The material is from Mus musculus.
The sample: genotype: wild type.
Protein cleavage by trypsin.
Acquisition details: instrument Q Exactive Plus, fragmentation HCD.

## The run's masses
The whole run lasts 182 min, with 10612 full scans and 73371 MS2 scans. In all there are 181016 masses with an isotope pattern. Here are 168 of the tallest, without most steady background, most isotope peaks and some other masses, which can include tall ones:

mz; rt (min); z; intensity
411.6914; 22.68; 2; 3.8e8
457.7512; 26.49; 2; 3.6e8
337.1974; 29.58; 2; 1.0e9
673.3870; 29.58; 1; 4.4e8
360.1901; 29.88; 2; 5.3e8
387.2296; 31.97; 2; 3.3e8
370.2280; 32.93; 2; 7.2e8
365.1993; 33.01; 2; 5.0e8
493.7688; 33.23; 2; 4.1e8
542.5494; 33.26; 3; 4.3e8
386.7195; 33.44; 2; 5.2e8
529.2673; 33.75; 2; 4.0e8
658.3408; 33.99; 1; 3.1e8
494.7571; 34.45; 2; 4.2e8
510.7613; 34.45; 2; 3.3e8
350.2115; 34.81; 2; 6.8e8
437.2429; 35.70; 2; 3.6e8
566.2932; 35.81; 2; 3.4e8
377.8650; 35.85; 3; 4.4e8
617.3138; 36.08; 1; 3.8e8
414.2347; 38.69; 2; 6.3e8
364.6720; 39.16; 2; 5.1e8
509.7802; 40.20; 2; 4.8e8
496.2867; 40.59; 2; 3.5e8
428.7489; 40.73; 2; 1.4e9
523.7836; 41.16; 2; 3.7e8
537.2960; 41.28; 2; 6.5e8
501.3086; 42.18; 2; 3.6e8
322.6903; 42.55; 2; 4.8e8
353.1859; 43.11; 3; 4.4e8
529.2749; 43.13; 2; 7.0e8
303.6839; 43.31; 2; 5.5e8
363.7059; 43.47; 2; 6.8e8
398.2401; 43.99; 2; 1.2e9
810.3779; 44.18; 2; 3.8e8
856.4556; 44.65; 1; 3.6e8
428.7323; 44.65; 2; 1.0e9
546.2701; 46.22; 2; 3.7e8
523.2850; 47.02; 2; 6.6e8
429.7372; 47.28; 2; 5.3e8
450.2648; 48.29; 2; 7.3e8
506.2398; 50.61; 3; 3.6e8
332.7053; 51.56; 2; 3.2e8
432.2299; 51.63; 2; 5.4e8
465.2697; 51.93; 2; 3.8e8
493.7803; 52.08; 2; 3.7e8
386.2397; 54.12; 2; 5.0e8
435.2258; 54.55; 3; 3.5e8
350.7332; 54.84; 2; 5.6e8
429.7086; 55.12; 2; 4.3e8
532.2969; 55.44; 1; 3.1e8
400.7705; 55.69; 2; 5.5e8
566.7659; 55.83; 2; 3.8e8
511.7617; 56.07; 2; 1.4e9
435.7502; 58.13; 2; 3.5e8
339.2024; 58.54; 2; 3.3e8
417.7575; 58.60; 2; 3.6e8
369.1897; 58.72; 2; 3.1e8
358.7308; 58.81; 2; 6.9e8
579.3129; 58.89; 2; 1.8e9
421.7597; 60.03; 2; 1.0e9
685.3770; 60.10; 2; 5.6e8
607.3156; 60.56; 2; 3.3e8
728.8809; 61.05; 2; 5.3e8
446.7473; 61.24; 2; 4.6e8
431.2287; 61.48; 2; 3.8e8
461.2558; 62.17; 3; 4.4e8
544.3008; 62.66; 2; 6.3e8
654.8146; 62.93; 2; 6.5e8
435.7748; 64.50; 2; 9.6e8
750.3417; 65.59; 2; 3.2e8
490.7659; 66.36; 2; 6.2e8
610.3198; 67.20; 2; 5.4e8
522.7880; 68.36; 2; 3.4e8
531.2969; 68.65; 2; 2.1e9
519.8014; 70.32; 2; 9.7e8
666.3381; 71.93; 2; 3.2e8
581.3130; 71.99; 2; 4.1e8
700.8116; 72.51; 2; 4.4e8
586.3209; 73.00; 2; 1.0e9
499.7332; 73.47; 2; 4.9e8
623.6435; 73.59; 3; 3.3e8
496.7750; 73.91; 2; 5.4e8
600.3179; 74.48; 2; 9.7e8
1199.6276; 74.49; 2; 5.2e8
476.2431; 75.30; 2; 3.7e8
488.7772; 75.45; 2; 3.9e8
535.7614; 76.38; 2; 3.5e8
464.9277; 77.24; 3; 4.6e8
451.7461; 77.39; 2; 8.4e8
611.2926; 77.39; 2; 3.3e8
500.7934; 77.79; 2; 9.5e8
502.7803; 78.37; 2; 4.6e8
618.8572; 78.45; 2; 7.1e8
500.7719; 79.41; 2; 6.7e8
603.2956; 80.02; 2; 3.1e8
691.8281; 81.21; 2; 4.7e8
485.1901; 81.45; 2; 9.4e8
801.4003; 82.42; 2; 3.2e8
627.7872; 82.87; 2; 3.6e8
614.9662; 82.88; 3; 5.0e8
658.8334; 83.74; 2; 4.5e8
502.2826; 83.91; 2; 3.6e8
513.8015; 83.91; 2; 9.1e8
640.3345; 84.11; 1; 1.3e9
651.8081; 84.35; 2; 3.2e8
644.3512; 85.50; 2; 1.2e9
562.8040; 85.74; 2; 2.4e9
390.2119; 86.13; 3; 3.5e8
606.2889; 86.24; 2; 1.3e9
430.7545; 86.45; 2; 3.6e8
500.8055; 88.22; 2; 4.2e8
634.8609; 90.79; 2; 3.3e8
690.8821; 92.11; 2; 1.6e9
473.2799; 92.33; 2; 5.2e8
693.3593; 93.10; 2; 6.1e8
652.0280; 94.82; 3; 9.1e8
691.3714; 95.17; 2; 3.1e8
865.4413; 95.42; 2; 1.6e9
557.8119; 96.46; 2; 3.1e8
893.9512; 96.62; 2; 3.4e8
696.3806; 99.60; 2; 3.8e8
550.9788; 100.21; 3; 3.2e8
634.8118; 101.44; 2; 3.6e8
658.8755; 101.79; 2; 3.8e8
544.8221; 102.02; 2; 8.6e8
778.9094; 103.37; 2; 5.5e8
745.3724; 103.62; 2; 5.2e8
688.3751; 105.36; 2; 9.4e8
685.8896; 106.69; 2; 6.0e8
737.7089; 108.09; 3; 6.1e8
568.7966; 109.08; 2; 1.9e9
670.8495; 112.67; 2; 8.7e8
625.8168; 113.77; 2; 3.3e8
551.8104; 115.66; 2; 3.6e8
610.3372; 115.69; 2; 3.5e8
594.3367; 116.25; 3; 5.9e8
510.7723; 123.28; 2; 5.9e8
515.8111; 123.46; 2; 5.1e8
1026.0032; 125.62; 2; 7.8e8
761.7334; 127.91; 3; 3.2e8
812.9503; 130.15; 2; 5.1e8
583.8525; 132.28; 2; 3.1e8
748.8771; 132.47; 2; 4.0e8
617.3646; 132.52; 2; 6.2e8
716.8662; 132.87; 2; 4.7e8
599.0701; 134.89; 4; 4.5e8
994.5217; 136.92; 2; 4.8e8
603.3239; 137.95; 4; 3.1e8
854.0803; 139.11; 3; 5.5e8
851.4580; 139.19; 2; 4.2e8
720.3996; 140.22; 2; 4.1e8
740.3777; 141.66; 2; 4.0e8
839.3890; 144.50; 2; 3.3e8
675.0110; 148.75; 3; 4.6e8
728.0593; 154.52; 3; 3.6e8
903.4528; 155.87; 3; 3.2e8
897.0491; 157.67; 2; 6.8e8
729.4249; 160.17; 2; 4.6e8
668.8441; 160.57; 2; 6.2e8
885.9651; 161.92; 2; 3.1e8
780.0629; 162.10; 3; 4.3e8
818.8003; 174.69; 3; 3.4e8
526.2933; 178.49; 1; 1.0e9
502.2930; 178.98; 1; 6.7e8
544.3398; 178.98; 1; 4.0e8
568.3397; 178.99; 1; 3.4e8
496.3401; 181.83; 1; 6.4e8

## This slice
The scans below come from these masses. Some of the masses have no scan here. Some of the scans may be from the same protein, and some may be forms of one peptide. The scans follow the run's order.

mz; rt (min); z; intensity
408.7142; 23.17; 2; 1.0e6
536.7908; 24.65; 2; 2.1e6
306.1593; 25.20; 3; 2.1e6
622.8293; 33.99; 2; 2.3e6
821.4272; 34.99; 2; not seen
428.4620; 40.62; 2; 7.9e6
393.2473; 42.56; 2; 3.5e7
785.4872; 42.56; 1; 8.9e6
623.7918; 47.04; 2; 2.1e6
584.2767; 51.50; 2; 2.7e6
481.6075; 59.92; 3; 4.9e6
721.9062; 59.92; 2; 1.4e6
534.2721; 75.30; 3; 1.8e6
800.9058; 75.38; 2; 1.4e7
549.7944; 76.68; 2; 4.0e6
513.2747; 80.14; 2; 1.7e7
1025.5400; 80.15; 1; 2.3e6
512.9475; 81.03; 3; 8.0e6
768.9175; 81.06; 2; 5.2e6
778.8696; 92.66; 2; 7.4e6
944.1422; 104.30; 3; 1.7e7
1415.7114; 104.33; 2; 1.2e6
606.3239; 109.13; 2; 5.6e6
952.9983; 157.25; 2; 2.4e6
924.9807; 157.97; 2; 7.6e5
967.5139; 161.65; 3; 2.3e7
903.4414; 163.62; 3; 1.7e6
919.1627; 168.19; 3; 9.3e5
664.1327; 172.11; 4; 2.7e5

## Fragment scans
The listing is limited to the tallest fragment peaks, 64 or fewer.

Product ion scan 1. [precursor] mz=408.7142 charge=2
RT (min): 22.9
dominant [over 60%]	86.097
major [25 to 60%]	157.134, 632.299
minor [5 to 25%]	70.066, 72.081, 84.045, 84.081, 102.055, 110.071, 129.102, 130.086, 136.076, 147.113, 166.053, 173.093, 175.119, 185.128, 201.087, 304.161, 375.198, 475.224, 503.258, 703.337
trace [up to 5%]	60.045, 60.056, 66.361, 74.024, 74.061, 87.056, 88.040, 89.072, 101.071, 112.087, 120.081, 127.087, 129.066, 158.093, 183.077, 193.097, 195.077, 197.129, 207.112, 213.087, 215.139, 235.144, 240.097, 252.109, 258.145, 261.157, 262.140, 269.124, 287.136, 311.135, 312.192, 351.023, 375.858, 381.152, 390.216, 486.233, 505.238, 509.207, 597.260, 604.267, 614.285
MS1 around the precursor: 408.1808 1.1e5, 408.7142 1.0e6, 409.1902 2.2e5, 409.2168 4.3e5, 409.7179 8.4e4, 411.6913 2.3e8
Best hit: LAEQAER - very strong
From: 14-3-3 protein epsilon (Ywhae, P62259) (or a close relative)
Peak annotations: 84.045 imm. E-H2O, 86.097 imm. L/I, 101.071 imm. Q, 102.055 imm. E, 112.087 imm. R-NH3, 157.134 a2, 158.093 y1-NH3, 173.093 int. AE-CO, 175.119 y1, 183.077 int. AE-H2O, 185.128 b2, 201.087 int. AE, 287.136 y2-NH3, 304.161 y2, 375.198 y3, 486.233 y4-NH3, 503.258 y4, 614.285 y5-H2O, 632.299 y5, 703.337 y6

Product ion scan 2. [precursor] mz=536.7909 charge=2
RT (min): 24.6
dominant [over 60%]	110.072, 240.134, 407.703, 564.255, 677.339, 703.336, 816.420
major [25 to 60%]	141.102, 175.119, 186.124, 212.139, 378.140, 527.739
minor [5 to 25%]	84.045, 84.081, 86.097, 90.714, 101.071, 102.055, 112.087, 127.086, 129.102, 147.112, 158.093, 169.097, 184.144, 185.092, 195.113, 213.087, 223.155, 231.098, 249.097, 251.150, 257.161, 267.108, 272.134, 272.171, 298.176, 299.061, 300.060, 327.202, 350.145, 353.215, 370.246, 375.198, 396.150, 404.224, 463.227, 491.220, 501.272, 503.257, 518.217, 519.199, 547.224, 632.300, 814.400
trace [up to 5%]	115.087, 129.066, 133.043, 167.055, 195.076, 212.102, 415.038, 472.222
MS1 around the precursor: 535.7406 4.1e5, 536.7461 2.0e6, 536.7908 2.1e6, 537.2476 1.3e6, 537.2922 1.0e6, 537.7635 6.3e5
Compared with scan 1, this peptide measures about 256.15 Da heavier. Recurring here: that scan's y1, y3, y4, y5 and y6.
Best hit: AK[Carbamidomethyl]LAEQAER - moderate or [Carbamidomethyl]-AKLAEQAER - very weak
Too few site-determining ions to place the modification firmly.
From: 14-3-3 protein epsilon (Ywhae, P62259) (or a close relative), if the peptide is right
Peak annotations, assuming the first: 84.045 imm. E-H2O, 86.097 imm. L/I, 101.071 imm. Q, 102.055 imm. E, 112.087 imm. R-NH3, 158.093 y1-NH3, 175.119 y1, 212.139 b4-H2O 2+, 240.134 b2-NH3, 257.161 b2, 353.215 b3-NH3, 370.246 b3, 375.198 y3, 501.272 y8 2+, 503.257 y4, 632.300 y5, 703.336 y6, 816.420 y7

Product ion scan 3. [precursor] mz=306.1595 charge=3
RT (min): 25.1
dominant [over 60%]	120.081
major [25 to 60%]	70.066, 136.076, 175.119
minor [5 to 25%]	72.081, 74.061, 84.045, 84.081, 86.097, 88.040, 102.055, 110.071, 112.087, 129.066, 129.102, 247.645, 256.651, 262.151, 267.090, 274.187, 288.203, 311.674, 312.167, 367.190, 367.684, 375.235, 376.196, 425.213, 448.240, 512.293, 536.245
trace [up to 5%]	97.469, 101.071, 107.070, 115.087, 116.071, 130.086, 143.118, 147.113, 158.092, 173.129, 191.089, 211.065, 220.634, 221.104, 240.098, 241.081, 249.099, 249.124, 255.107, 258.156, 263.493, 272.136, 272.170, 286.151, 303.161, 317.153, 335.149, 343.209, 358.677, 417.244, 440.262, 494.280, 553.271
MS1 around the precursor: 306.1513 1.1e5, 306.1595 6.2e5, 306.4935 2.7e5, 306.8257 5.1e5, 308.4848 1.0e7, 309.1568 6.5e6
Best hit: RTVHEM[Oxidation]K - weak or FEQHTVR - very weak
Different peptides fit this precursor.
From: Coiled-coil domain-containing protein 171 (Ccdc171, E9Q1U1), if the peptide is right
Peak annotations, assuming the first: 72.081 imm. V, 74.061 y1 2+, 84.045 imm. E-H2O, 84.081 imm. K-NH3, 102.055 imm. E, 110.071 imm. H, 112.087 imm. R-NH3, 129.102 y1-H2O, 130.086 y1-NH3, 147.113 y1, 247.645 b4 2+, 258.156 b2, 303.161 b5-H2O 2+, 312.167 b5 2+, 494.280 b4

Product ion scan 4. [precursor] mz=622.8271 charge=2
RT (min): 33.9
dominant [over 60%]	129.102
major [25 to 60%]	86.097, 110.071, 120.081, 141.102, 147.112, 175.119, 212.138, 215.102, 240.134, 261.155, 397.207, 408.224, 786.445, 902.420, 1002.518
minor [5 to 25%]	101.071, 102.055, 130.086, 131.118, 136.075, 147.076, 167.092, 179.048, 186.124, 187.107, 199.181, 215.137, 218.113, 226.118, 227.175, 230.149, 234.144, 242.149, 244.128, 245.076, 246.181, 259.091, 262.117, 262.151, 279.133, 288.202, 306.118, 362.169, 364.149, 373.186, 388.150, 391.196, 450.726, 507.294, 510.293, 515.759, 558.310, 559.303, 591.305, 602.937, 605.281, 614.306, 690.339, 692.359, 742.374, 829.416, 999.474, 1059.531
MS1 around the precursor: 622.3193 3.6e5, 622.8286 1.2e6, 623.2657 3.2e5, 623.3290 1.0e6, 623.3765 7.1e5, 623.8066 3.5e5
Best hit: K[Carbamidomethyl]GEQELQEVK - moderate or [Carbamidomethyl]-KGEQELQEVK - very weak
Too few site-determining ions to place the modification firmly.
From: Neutral amino acid transporter A (Slc1a4, O35874)
Peak annotations, assuming the first: 86.097 imm. L/I, 101.071 imm. Q, 102.055 imm. E, 129.102 y1-H2O, 130.086 y1-NH3, 147.112 y1, 226.118 b2-NH3, 246.181 y2, 614.306 precursor-NH3 2+, 742.374 b6, 999.474 b8, 1002.518 y8, 1059.531 y9

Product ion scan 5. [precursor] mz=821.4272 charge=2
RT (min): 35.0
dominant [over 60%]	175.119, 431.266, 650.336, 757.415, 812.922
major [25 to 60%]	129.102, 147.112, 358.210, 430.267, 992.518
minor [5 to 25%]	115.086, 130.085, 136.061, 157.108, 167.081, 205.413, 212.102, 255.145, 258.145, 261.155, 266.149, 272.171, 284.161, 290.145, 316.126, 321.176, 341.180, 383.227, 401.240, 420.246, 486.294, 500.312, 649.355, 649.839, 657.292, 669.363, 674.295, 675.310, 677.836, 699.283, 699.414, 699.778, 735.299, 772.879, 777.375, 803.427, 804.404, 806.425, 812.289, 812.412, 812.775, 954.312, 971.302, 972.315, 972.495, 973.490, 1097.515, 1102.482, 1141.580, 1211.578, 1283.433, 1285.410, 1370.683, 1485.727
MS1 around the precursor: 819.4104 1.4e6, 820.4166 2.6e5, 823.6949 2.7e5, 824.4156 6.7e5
Best hit: RVASSPAPPEGPSHPR - strong
From: Citron Rho-interacting kinase (Cit, P49025)
Peak annotations: 157.108 y1-H2O, 175.119 y1, 255.145 y2-NH3, 258.145 int. VAS, 266.149 int. PAP, 272.171 y2, 650.336 y6, 669.363 b7, 812.412 precursor-H2O 2+, 812.922 precursor-NH3 2+, 973.490 y9, 992.518 b10, 1141.580 y11, 1211.578 y12-NH3, 1370.683 b14, 1485.727 y15

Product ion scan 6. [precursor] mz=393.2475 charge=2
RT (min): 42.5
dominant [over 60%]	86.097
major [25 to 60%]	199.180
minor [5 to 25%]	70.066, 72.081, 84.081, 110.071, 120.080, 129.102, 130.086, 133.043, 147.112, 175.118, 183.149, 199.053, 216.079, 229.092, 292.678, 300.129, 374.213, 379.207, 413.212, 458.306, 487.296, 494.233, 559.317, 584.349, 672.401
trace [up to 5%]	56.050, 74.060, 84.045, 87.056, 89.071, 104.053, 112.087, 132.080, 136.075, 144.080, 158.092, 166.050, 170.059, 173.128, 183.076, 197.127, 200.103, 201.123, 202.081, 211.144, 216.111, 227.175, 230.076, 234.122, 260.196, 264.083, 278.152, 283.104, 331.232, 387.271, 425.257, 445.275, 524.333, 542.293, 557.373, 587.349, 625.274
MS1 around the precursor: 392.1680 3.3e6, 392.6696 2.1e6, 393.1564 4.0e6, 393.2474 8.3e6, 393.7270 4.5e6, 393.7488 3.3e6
Best hit: LINNAIK - very strong
From: AP-2 complex subunit alpha-1 (Ap2a1, P17426) (or a close relative)
Peak annotations: 84.081 imm. K-NH3, 86.097 imm. L/I, 87.056 imm. N, 129.102 y1-H2O, 130.086 y1-NH3, 147.112 y1, 199.180 a2, 227.175 b2, 229.092 int. NN, 260.196 y2, 300.129 int. NNA, 331.232 y3, 413.212 int. INNA, 445.275 y4, 542.293 y5-NH3, 559.317 y5, 672.401 y6

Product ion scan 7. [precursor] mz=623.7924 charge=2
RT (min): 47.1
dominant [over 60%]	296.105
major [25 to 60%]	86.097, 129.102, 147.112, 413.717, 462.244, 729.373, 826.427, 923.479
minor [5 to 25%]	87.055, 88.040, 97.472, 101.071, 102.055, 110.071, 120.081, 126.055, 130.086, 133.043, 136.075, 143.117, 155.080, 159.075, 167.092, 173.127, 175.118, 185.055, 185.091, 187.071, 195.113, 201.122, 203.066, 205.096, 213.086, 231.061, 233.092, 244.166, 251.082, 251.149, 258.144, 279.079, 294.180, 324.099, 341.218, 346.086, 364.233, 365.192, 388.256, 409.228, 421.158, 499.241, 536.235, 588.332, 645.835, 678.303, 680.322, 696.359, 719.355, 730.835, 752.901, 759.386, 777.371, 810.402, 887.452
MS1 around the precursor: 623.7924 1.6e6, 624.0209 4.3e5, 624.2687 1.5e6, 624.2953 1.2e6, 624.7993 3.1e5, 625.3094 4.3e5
Best hit: C[Carbamidomethyl]YPPPEDAAVK - very strong
From: AP-2 complex subunit alpha-1 (Ap2a1, P17426)
Peak annotations: 88.040 imm. D, 102.055 imm. E, 129.102 y1-H2O, 130.086 y1-NH3, 133.043 a1, 136.075 imm. Y, 147.112 y1, 159.075 int. DA-CO, 187.071 int. DA, 195.113 int. PP, 296.105 a2, 324.099 b2, 365.192 y7 2+, 388.256 y4, 413.717 y8 2+, 462.244 y9 2+, 536.235 int. PPPED, 729.373 y7, 826.427 y8, 923.479 y9

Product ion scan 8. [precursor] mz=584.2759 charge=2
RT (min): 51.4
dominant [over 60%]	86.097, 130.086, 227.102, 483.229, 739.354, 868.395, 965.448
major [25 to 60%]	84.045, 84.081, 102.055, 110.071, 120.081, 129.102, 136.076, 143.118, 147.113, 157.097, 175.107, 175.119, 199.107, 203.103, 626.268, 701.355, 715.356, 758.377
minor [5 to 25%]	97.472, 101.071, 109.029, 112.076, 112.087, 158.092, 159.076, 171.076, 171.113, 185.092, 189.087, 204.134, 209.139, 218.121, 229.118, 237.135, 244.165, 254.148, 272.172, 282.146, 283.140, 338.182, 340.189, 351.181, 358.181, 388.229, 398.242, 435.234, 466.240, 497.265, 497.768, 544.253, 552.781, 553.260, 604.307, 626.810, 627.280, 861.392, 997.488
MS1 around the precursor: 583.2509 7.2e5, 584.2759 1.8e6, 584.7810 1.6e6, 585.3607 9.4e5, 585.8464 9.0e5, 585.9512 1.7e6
Best hit: TTPEIC[Carbamidomethyl]YQR - very strong
From: Thymidine kinase 2, mitochondrial (Tk2, Q9R088)
Peak annotations: 84.045 imm. E-H2O, 86.097 imm. L/I, 101.071 imm. Q, 102.055 imm. E, 112.087 imm. R-NH3, 136.076 imm. Y, 158.092 y1-NH3, 171.113 int. TP-CO, 175.107 a2, 175.119 y1, 185.092 b2-H2O, 199.107 int. TP, 203.103 b2, 227.102 int. PE, 282.146 b3-H2O, 340.189 int. PEI, 466.240 y3, 483.229 y7 2+, 626.268 y4, 739.354 y5, 868.395 y6, 965.448 y7

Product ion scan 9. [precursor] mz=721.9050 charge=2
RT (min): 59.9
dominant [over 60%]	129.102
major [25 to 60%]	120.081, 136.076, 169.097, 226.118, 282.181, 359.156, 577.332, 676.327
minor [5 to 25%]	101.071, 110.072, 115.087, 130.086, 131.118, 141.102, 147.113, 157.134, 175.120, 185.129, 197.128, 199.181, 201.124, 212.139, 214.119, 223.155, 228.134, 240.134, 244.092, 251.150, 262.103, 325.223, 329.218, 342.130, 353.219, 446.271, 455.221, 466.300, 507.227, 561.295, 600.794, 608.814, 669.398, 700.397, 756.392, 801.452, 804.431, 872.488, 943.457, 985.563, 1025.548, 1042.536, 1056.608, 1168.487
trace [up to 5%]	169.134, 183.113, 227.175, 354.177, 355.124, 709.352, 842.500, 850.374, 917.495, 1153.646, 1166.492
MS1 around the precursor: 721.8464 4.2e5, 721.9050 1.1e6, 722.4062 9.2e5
Relative to scan 6, this peptide measures about 657.31 Da heavier. The peaks in common include scan 6's b2. Moved by the same mass: that scan's y1 to 804.431 (y7 here), y2 to 917.495 (y8 here).
Best hit: LINNAIKN[Deamidated]DLASR - strong
From: AP-2 complex subunit alpha-1 (Ap2a1, P17426) (or a close relative)
Peak annotations: 175.120 y1, 199.181 a2, 227.175 b2, 446.271 y4, 561.295 y5, 608.814 y11 2+, 676.327 y6, 804.431 y7, 917.495 y8

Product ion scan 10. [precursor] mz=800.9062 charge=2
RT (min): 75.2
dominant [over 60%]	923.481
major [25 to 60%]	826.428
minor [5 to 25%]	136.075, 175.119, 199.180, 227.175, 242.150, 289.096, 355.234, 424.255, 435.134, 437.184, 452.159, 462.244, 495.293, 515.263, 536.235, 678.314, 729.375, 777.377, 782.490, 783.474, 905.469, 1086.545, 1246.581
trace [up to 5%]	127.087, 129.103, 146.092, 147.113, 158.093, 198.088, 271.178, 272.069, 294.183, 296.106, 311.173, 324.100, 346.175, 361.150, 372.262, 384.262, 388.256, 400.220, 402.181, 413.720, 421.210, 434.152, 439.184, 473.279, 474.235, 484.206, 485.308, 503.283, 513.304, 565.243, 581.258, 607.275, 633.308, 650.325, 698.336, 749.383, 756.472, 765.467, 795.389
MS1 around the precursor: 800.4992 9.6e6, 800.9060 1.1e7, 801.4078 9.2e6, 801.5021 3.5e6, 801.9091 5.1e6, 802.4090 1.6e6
Relative to scan 7, this peptide measures about 354.23 Da heavier. The peaks in common include that scan's y1, y4, y7, y8, y8 2+, y9 and y9 2+.
Best hit: LLQC[Carbamidomethyl]YPPPEDAAVK - very strong
From: AP-2 complex subunit alpha-1 (Ap2a1, P17426)
Peak annotations: 129.103 y1-H2O, 136.075 imm. Y, 147.113 y1, 199.180 a2, 227.175 b2, 242.150 int. LQ, 289.096 int. QC[Carbamidomethyl], 296.106 int. C[Carbamidomethyl]Y-CO, 324.100 int. C[Carbamidomethyl]Y, 355.234 b3, 388.256 y4, 402.181 int. LQC[Carbamidomethyl], 413.720 y8 2+, 421.210 int. PPPE, 439.184 int. PPED, 452.159 int. QC[Carbamidomethyl]Y, 462.244 y9 2+, 484.206 int. PEDAA, 503.283 y5, 515.263 b4, 536.235 int. PPPED, 565.243 int. LQC[Carbamidomethyl]Y, 581.258 int. PPEDAA, 607.275 int. PPPEDA, 729.375 y7, 826.428 y8, 905.469 y9-H2O, 923.481 y9, 1086.545 y10, 1246.581 y11

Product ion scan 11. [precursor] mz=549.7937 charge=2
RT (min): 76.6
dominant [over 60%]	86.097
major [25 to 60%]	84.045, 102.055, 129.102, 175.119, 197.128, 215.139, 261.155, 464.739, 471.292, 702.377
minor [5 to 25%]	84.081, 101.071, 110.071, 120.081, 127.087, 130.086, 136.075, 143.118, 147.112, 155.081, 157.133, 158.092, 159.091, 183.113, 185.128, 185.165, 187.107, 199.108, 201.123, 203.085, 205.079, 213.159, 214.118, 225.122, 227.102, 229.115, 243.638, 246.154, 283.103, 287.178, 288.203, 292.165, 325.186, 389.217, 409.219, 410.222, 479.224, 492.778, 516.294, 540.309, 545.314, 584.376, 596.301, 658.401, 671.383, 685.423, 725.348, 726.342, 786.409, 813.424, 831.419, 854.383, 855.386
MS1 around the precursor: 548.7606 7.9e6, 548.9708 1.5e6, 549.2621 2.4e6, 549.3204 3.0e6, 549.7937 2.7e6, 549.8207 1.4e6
Best hit: LGPEGEDLIR - very strong
From: Neutral amino acid transporter A (Slc1a4, O35874)
Peak annotations: 84.045 imm. E-H2O, 86.097 imm. L/I, 102.055 imm. E, 143.118 a2, 158.092 y1-NH3, 175.119 y1, 288.203 y2, 464.739 y8 2+, 702.377 y6, 831.419 y7

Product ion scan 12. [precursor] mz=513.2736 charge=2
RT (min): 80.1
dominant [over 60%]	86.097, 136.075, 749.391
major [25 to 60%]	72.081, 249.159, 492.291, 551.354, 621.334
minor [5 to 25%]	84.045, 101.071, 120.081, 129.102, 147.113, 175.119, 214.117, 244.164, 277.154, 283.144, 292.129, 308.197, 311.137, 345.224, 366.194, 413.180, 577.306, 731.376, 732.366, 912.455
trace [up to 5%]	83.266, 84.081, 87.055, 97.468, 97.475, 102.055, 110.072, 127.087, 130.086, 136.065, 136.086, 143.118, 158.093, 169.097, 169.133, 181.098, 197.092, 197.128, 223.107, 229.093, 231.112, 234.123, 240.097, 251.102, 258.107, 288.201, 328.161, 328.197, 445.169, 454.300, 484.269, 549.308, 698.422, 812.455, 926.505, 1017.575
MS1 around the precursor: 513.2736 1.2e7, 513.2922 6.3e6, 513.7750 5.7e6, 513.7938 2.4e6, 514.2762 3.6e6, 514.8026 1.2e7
Best hit: LYQEFGIR - very strong
From: Mitochondrial carnitine/acylcarnitine carrier protein (Slc25a20, Q9Z2Z6)
Peak annotations: 84.045 imm. E-H2O, 86.097 imm. L/I, 101.071 imm. Q, 102.055 imm. E, 120.081 imm. F, 136.075 imm. Y, 158.093 y1-NH3, 175.119 y1, 240.097 int. QE-H2O, 249.159 a2, 258.107 int. QE, 277.154 b2, 288.201 y2, 292.129 int. YQ, 328.197 y3-NH3, 345.224 y3, 366.194 y6-H2O 2+, 492.291 y4, 621.334 y5, 731.376 y6-H2O, 732.366 y6-NH3, 749.391 y6, 912.455 y7
Looks chimeric with: VNNFPPLPK, 2+, precursor 513.29. Ions: 147.113 y1, 214.117 b2, 244.164 y2, 328.161 b3, 454.300 y4, 551.354 y5, 698.422 y6, 926.505 y8

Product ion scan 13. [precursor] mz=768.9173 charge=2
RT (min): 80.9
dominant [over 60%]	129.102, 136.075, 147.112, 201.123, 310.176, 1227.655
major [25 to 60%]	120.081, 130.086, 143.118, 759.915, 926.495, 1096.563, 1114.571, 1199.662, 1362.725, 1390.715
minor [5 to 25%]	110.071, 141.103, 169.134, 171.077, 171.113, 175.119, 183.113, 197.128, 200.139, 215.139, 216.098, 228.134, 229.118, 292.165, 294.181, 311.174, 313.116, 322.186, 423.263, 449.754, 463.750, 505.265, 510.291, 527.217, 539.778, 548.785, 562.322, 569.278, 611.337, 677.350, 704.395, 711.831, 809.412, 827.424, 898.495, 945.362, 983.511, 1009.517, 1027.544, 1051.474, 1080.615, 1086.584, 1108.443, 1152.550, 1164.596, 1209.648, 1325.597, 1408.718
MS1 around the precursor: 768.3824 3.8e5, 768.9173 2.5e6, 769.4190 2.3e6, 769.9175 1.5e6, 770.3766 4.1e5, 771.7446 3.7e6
Best hit: ELIREEGVTSLYK - very strong
From: Mitochondrial carnitine/acylcarnitine carrier protein (Slc25a20, Q9Z2Z6)
Peak annotations: 129.102 y1-H2O, 130.086 y1-NH3, 136.075 imm. Y, 147.112 y1, 183.113 int. VT-H2O, 201.123 int. VT, 215.139 a2, 292.165 y2-H2O, 310.176 y2, 423.263 y3, 463.750 b8 2+, 505.265 b9-H2O 2+, 510.291 y4, 548.785 b10-H2O 2+, 611.337 y5, 704.395 y12 2+, 759.915 precursor-H2O 2+, 809.412 b7-H2O, 827.424 b7, 898.495 a8, 926.495 b8, 1027.544 b9, 1086.584 a10, 1096.563 b10-H2O, 1114.571 b10, 1164.596 y10-NH3, 1199.662 a11, 1209.648 b11-H2O, 1227.655 b11, 1362.725 a12, 1390.715 b12

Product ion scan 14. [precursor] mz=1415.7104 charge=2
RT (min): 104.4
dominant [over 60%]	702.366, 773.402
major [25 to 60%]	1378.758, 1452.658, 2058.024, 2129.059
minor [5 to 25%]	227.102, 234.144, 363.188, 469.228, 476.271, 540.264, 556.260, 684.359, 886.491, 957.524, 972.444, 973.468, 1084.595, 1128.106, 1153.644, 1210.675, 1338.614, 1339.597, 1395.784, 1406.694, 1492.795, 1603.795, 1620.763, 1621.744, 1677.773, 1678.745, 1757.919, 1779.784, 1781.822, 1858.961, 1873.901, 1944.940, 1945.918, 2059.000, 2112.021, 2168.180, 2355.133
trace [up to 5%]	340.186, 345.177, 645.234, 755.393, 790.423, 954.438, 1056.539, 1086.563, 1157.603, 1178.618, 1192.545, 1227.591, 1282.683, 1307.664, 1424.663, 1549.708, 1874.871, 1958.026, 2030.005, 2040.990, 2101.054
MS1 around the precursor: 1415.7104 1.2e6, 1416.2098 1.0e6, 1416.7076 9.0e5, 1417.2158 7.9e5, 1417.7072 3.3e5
Best hit: SEEETSPLVTHQNPAGPVAIAPELESK - very strong
From: Neutral amino acid transporter A (Slc1a4, O35874)
Peak annotations: 227.102 int. PE, 234.144 y2, 340.186 int. PEL, 345.177 y3-H2O, 363.188 y3, 469.228 int. PELE, 476.271 y4, 556.260 int. PELES, 645.234 b6-H2O, 684.359 y6-H2O, 702.366 y6, 755.393 y7-H2O, 773.402 y7, 886.491 y8, 954.438 b9-H2O, 957.524 y9, 972.444 b9, 1084.595 y21 2+, 1128.106 y22 2+, 1153.644 y11, 1178.618 y23 2+, 1192.545 b11-H2O, 1210.675 y12, 1307.664 y25 2+, 1338.614 b12, 1378.758 y14, 1406.694 precursor-H2O 2+, 1424.663 a13, 1452.658 b13, 1492.795 y15, 1549.708 b14, 1620.763 b15, 1677.773 b16, 1757.919 y17, 1858.961 y18, 1873.901 b18, 1944.940 b19, 1958.026 y19, 2030.005 a20, 2040.990 b20-NH3, 2058.024 b20, 2101.054 a21, 2112.021 b21-NH3, 2129.059 b21, 2168.180 y21, 2355.133 b23

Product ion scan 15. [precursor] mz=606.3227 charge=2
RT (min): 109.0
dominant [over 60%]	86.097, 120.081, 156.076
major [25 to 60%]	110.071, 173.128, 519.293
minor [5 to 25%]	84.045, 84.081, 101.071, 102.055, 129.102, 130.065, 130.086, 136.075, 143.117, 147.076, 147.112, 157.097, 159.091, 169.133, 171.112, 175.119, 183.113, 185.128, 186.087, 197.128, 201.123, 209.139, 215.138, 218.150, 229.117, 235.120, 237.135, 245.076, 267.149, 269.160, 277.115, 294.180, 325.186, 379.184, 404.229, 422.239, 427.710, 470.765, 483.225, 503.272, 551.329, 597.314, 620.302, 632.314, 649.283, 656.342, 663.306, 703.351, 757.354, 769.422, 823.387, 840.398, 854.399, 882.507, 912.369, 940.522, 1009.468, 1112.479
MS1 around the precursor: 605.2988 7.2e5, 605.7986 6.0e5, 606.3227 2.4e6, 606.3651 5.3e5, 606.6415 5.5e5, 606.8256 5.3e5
Best hit: SSPPVQFSLLH - very strong
From: AP-2 complex subunit alpha-1 (Ap2a1, P17426)
Peak annotations: 84.045 imm. Q-NH3, 86.097 imm. L/I, 101.071 imm. Q, 110.071 imm. H, 120.081 imm. F, 147.076 a2, 156.076 y1, 169.133 int. PV-CO, 173.128 int. SL-CO, 183.113 int. SL-H2O, 197.128 int. PV, 201.123 int. SL, 269.160 y2, 294.180 int. PPV, 325.186 int. PVQ, 422.239 y7 2+, 470.765 y8 2+, 519.293 y9 2+, 597.314 precursor-H2O 2+, 656.342 int. PPVQFS, 940.522 y8

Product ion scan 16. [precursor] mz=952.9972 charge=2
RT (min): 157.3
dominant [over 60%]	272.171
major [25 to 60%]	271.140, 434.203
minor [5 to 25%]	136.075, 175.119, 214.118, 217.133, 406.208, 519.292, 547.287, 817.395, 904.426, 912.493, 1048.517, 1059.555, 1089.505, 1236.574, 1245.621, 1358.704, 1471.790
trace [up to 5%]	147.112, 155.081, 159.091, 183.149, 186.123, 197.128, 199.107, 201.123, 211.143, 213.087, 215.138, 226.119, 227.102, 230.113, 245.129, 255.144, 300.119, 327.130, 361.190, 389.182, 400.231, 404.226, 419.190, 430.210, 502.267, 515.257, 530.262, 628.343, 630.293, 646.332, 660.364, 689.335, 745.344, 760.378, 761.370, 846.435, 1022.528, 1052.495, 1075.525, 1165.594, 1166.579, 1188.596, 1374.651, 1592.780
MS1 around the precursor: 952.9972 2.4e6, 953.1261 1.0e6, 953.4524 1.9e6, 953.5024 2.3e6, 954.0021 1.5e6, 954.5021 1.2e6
Best hit: [Carbamidomethyl]-VGGYILGEFGNLIAGDPR - moderate
From: AP-2 complex subunit alpha-1 (Ap2a1, P17426) (or a close relative), if the peptide is right
Peak annotations: 136.075 imm. Y, 175.119 y1, 186.123 a2, 213.087 int. DP, 214.118 b2, 255.144 y2-NH3, 271.140 b3, 272.171 y2, 406.208 a4, 434.203 b4, 515.257 y5, 519.292 a5, 547.287 b5, 628.343 y6, 660.364 b6, 846.435 b8, 912.493 y9, 1059.555 y10, 1188.596 y11, 1245.621 y12, 1358.704 y13, 1471.790 y14

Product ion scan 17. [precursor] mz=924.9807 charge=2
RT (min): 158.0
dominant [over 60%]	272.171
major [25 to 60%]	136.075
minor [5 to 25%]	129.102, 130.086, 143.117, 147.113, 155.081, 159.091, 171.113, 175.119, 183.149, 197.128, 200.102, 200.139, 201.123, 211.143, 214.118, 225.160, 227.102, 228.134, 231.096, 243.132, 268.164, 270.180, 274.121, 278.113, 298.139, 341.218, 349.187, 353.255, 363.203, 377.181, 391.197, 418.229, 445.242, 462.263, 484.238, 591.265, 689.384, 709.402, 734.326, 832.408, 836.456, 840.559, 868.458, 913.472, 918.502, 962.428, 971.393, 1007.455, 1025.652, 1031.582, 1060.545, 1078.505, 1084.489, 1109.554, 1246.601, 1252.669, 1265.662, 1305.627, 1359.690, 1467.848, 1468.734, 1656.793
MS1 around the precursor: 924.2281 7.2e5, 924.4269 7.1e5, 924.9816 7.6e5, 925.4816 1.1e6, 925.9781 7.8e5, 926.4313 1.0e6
Best hit: VGGYILGEFGN[Deamidated]LIAGDPR - moderate
From: AP-2 complex subunit alpha-1 (Ap2a1, P17426) (or a close relative), if the peptide is right
Peak annotations: 129.102 a2, 136.075 imm. Y, 175.119 y1, 214.118 b3, 272.171 y2, 278.113 int. GGY, 349.187 a4, 377.181 b4, 391.197 int. GGYI, 913.472 y9, 1060.545 y10, 1246.601 y12, 1359.690 y13

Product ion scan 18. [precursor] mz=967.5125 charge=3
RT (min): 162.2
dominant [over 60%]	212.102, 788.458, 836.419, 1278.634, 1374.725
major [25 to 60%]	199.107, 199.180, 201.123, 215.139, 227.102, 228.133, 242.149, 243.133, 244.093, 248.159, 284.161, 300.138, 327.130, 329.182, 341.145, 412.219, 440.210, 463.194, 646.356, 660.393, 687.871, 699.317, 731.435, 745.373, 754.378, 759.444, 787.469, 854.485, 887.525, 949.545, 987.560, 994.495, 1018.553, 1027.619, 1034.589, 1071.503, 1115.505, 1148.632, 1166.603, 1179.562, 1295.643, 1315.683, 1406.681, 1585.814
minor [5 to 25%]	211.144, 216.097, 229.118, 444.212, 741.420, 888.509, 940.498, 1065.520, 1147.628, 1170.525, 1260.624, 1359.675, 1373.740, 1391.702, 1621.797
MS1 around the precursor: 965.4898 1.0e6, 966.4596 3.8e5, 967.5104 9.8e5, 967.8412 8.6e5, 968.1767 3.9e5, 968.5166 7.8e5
Best hit: LLGFGSALLDNVDPNPENFVGAGIIQ[Deamidated]TK - strong
From: AP-2 complex subunit alpha-1 (Ap2a1, P17426)
Peak annotations: 199.180 a2, 216.097 int. GSA, 228.133 int. VGA, 242.149 int. AGI, 248.159 y2, 327.130 int. DPN, 329.182 int. GSAL, 341.145 int. NPE, 646.356 b7, 660.393 y6, 687.871 y13 2+, 731.435 y7, 741.420 b8-H2O, 759.444 b8, 788.458 y8, 887.525 y9, 987.560 b10, 1034.589 y10, 1148.632 y11, 1260.624 y12-NH3, 1315.683 b13, 1374.725 y13, 1585.814 y15

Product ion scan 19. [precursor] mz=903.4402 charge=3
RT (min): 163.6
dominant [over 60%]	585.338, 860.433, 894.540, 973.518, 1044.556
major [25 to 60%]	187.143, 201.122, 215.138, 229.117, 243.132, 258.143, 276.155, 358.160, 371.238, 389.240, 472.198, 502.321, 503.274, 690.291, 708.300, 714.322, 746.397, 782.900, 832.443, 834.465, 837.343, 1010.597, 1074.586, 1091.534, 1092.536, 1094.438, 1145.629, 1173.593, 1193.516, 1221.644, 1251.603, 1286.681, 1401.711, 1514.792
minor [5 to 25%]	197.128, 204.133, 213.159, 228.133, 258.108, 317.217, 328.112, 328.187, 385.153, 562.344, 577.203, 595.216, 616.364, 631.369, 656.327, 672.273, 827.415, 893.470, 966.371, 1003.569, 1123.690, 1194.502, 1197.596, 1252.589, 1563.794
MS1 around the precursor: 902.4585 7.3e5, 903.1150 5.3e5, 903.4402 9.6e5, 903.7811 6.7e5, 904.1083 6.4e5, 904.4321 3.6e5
Best hit: TTC[Carbamidomethyl]TMLEEQVLDLEALNDELLEK via the M+1 peak - very strong
From: Citron Rho-interacting kinase (Cit, P49025)
Peak annotations: 258.143 y2-H2O, 276.155 y2, 328.187 int. VLD, 358.160 int. DLE, 389.240 y3, 502.321 y4, 577.203 b5-H2O, 595.216 b5, 631.369 y5, 690.291 b6-H2O, 708.300 b6, 746.397 y6, 837.343 b7, 860.433 y7, 973.518 y8, 1044.556 y9, 1094.438 b9, 1173.593 y10, 1193.516 b10, 1286.681 y11, 1401.711 y12, 1514.792 y13

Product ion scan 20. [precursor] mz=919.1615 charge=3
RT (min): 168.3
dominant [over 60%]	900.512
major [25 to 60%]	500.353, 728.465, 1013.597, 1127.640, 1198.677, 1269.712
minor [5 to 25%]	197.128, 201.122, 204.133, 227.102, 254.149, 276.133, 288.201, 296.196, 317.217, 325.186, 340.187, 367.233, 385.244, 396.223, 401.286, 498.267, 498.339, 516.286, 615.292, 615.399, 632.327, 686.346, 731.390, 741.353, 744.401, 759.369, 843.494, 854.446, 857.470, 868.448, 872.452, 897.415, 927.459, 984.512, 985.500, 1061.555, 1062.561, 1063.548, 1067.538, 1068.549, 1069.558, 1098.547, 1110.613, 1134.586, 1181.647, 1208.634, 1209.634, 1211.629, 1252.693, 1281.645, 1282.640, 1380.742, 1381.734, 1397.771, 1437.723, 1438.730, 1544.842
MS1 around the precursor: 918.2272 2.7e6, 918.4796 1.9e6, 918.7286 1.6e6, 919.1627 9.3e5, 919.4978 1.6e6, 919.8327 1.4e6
Best hit: IALSLMDQPELFQAANLGDLDVLLR - very strong
From: PEX5-related protein (Pex5l, Q8C437)
Peak annotations: 201.122 int. LS, 227.102 int. PE, 276.133 int. FQ, 288.201 y2, 340.187 int. PEL, 367.233 b4-H2O, 385.244 b4, 401.286 y3, 500.353 y4, 686.346 int. PELFQA, 728.465 y6, 744.401 b7, 843.494 y7, 854.446 b8-H2O, 872.452 b8, 900.512 y8, 1013.597 y9, 1098.547 b10, 1110.613 y10-NH3, 1127.640 y10, 1181.647 y11-NH3, 1198.677 y11, 1211.629 b11, 1252.693 y12-NH3, 1269.712 y12, 1380.742 y13-NH3, 1381.734 y13-NH3 isotope, 1397.771 y13, 1544.842 y14

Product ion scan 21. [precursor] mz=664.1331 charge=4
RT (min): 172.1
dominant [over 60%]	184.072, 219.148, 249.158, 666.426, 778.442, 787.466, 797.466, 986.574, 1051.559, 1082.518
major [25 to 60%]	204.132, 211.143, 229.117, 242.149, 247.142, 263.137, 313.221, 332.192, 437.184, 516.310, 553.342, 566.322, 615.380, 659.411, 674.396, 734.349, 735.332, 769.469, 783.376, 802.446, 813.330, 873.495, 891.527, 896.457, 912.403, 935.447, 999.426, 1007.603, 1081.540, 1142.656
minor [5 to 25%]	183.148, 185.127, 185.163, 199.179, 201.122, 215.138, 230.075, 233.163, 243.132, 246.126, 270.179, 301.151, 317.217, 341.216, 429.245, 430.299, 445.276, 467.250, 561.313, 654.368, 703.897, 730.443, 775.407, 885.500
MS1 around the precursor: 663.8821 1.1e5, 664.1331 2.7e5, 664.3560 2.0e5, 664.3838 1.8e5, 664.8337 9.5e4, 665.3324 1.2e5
Best hit: VRPTVLMPLWNVAGFALGAGTALLGK via the M+1 peak - strong
From: NADPH-dependent 3-demethoxyubiquinone 3-hydroxylase, mitochondrial (Coq7, P97478)
Peak annotations: 204.132 y2, 242.149 int. ALG, 301.151 int. AGTA, 317.217 y3, 430.299 y4, 553.342 b5, 654.368 b11 2+, 659.411 y7, 666.426 b6, 703.897 b12 2+, 730.443 y8, 769.469 a7, 787.466 y9, 797.466 b7, 1007.603 b9

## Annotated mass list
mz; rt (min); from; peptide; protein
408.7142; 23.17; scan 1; LAEQAER; Ywhae (or a close relative)
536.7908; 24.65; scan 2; AK[Carbamidomethyl]LAEQAER (uncertain); Ywhae (or a close relative), if the peptide is right
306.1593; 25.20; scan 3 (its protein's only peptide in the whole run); RTVHEM[Oxidation]K (uncertain); Ccdc171, if the peptide is right (rests on one peptide)
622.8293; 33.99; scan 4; K[Carbamidomethyl]GEQELQEVK (site uncertain); Slc1a4
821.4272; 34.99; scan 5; RVASSPAPPEGPSHPR; Cit
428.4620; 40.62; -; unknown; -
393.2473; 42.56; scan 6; LINNAIK; Ap2a1 (or a close relative)
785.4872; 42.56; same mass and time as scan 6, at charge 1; LINNAIK; Ap2a1 (or a close relative)
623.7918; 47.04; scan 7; C[Carbamidomethyl]YPPPEDAAVK; Ap2a1
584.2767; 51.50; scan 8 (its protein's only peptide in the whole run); TTPEIC[Carbamidomethyl]YQR; Tk2 (rests on one peptide)
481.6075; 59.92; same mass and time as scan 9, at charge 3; LINNAIKN[Deamidated]DLASR; Ap2a1 (or a close relative)
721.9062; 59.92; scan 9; LINNAIKN[Deamidated]DLASR; Ap2a1 (or a close relative)
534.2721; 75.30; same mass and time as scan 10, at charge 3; LLQC[Carbamidomethyl]YPPPEDAAVK; Ap2a1
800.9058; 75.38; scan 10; LLQC[Carbamidomethyl]YPPPEDAAVK; Ap2a1
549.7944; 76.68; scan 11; LGPEGEDLIR; Slc1a4
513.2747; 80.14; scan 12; LYQEFGIR; Slc25a20
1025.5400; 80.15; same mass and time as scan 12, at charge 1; LYQEFGIR; Slc25a20
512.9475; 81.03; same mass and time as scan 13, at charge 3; ELIREEGVTSLYK; Slc25a20
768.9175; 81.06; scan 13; ELIREEGVTSLYK; Slc25a20
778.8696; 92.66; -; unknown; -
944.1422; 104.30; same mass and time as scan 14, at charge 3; SEEETSPLVTHQNPAGPVAIAPELESK; Slc1a4
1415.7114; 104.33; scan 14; SEEETSPLVTHQNPAGPVAIAPELESK; Slc1a4
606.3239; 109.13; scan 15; SSPPVQFSLLH; Ap2a1
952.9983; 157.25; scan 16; [Carbamidomethyl]-VGGYILGEFGNLIAGDPR (uncertain); Ap2a1 (or a close relative), if the peptide is right
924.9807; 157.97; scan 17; VGGYILGEFGN[Deamidated]LIAGDPR (uncertain); Ap2a1 (or a close relative), if the peptide is right
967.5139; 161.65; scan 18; LLGFGSALLDNVDPNPENFVGAGIIQ[Deamidated]TK; Ap2a1
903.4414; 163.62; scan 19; TTC[Carbamidomethyl]TMLEEQVLDLEALNDELLEK via the M+1 peak; Cit
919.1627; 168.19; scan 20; IALSLMDQPELFQAANLGDLDVLLR; Pex5l
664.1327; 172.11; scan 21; VRPTVLMPLWNVAGFALGAGTALLGK via the M+1 peak; Coq7

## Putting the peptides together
- Scans 4, 11 and 14: 3 peptides of Neutral amino acid transporter A (Slc1a4, O35874). These scans cover residues 240-249, 484-493 and 502-528 of its 532 residues.
- Scans 5 and 19: 2 peptides of Citron Rho-interacting kinase (Cit, P49025). These scans cover residues 1058-1080 and 1962-1977 of its 2055 residues.
- Scans 6, 7, 9, 10, 15 and 18: 6 peptides of AP-2 complex subunit alpha-1 (Ap2a1, P17426). These scans cover residues 111-123, 264-277, 517-527 and 908-935 of its 977 residues. 2 of the peptides could also come from a close relative. Scans 16 and 17 may belong here too.
- Scans 12 and 13: 2 peptides of Mitochondrial carnitine/acylcarnitine carrier protein (Slc25a20, Q9Z2Z6). These scans cover residues 159-166 and 255-267 of its 301 residues.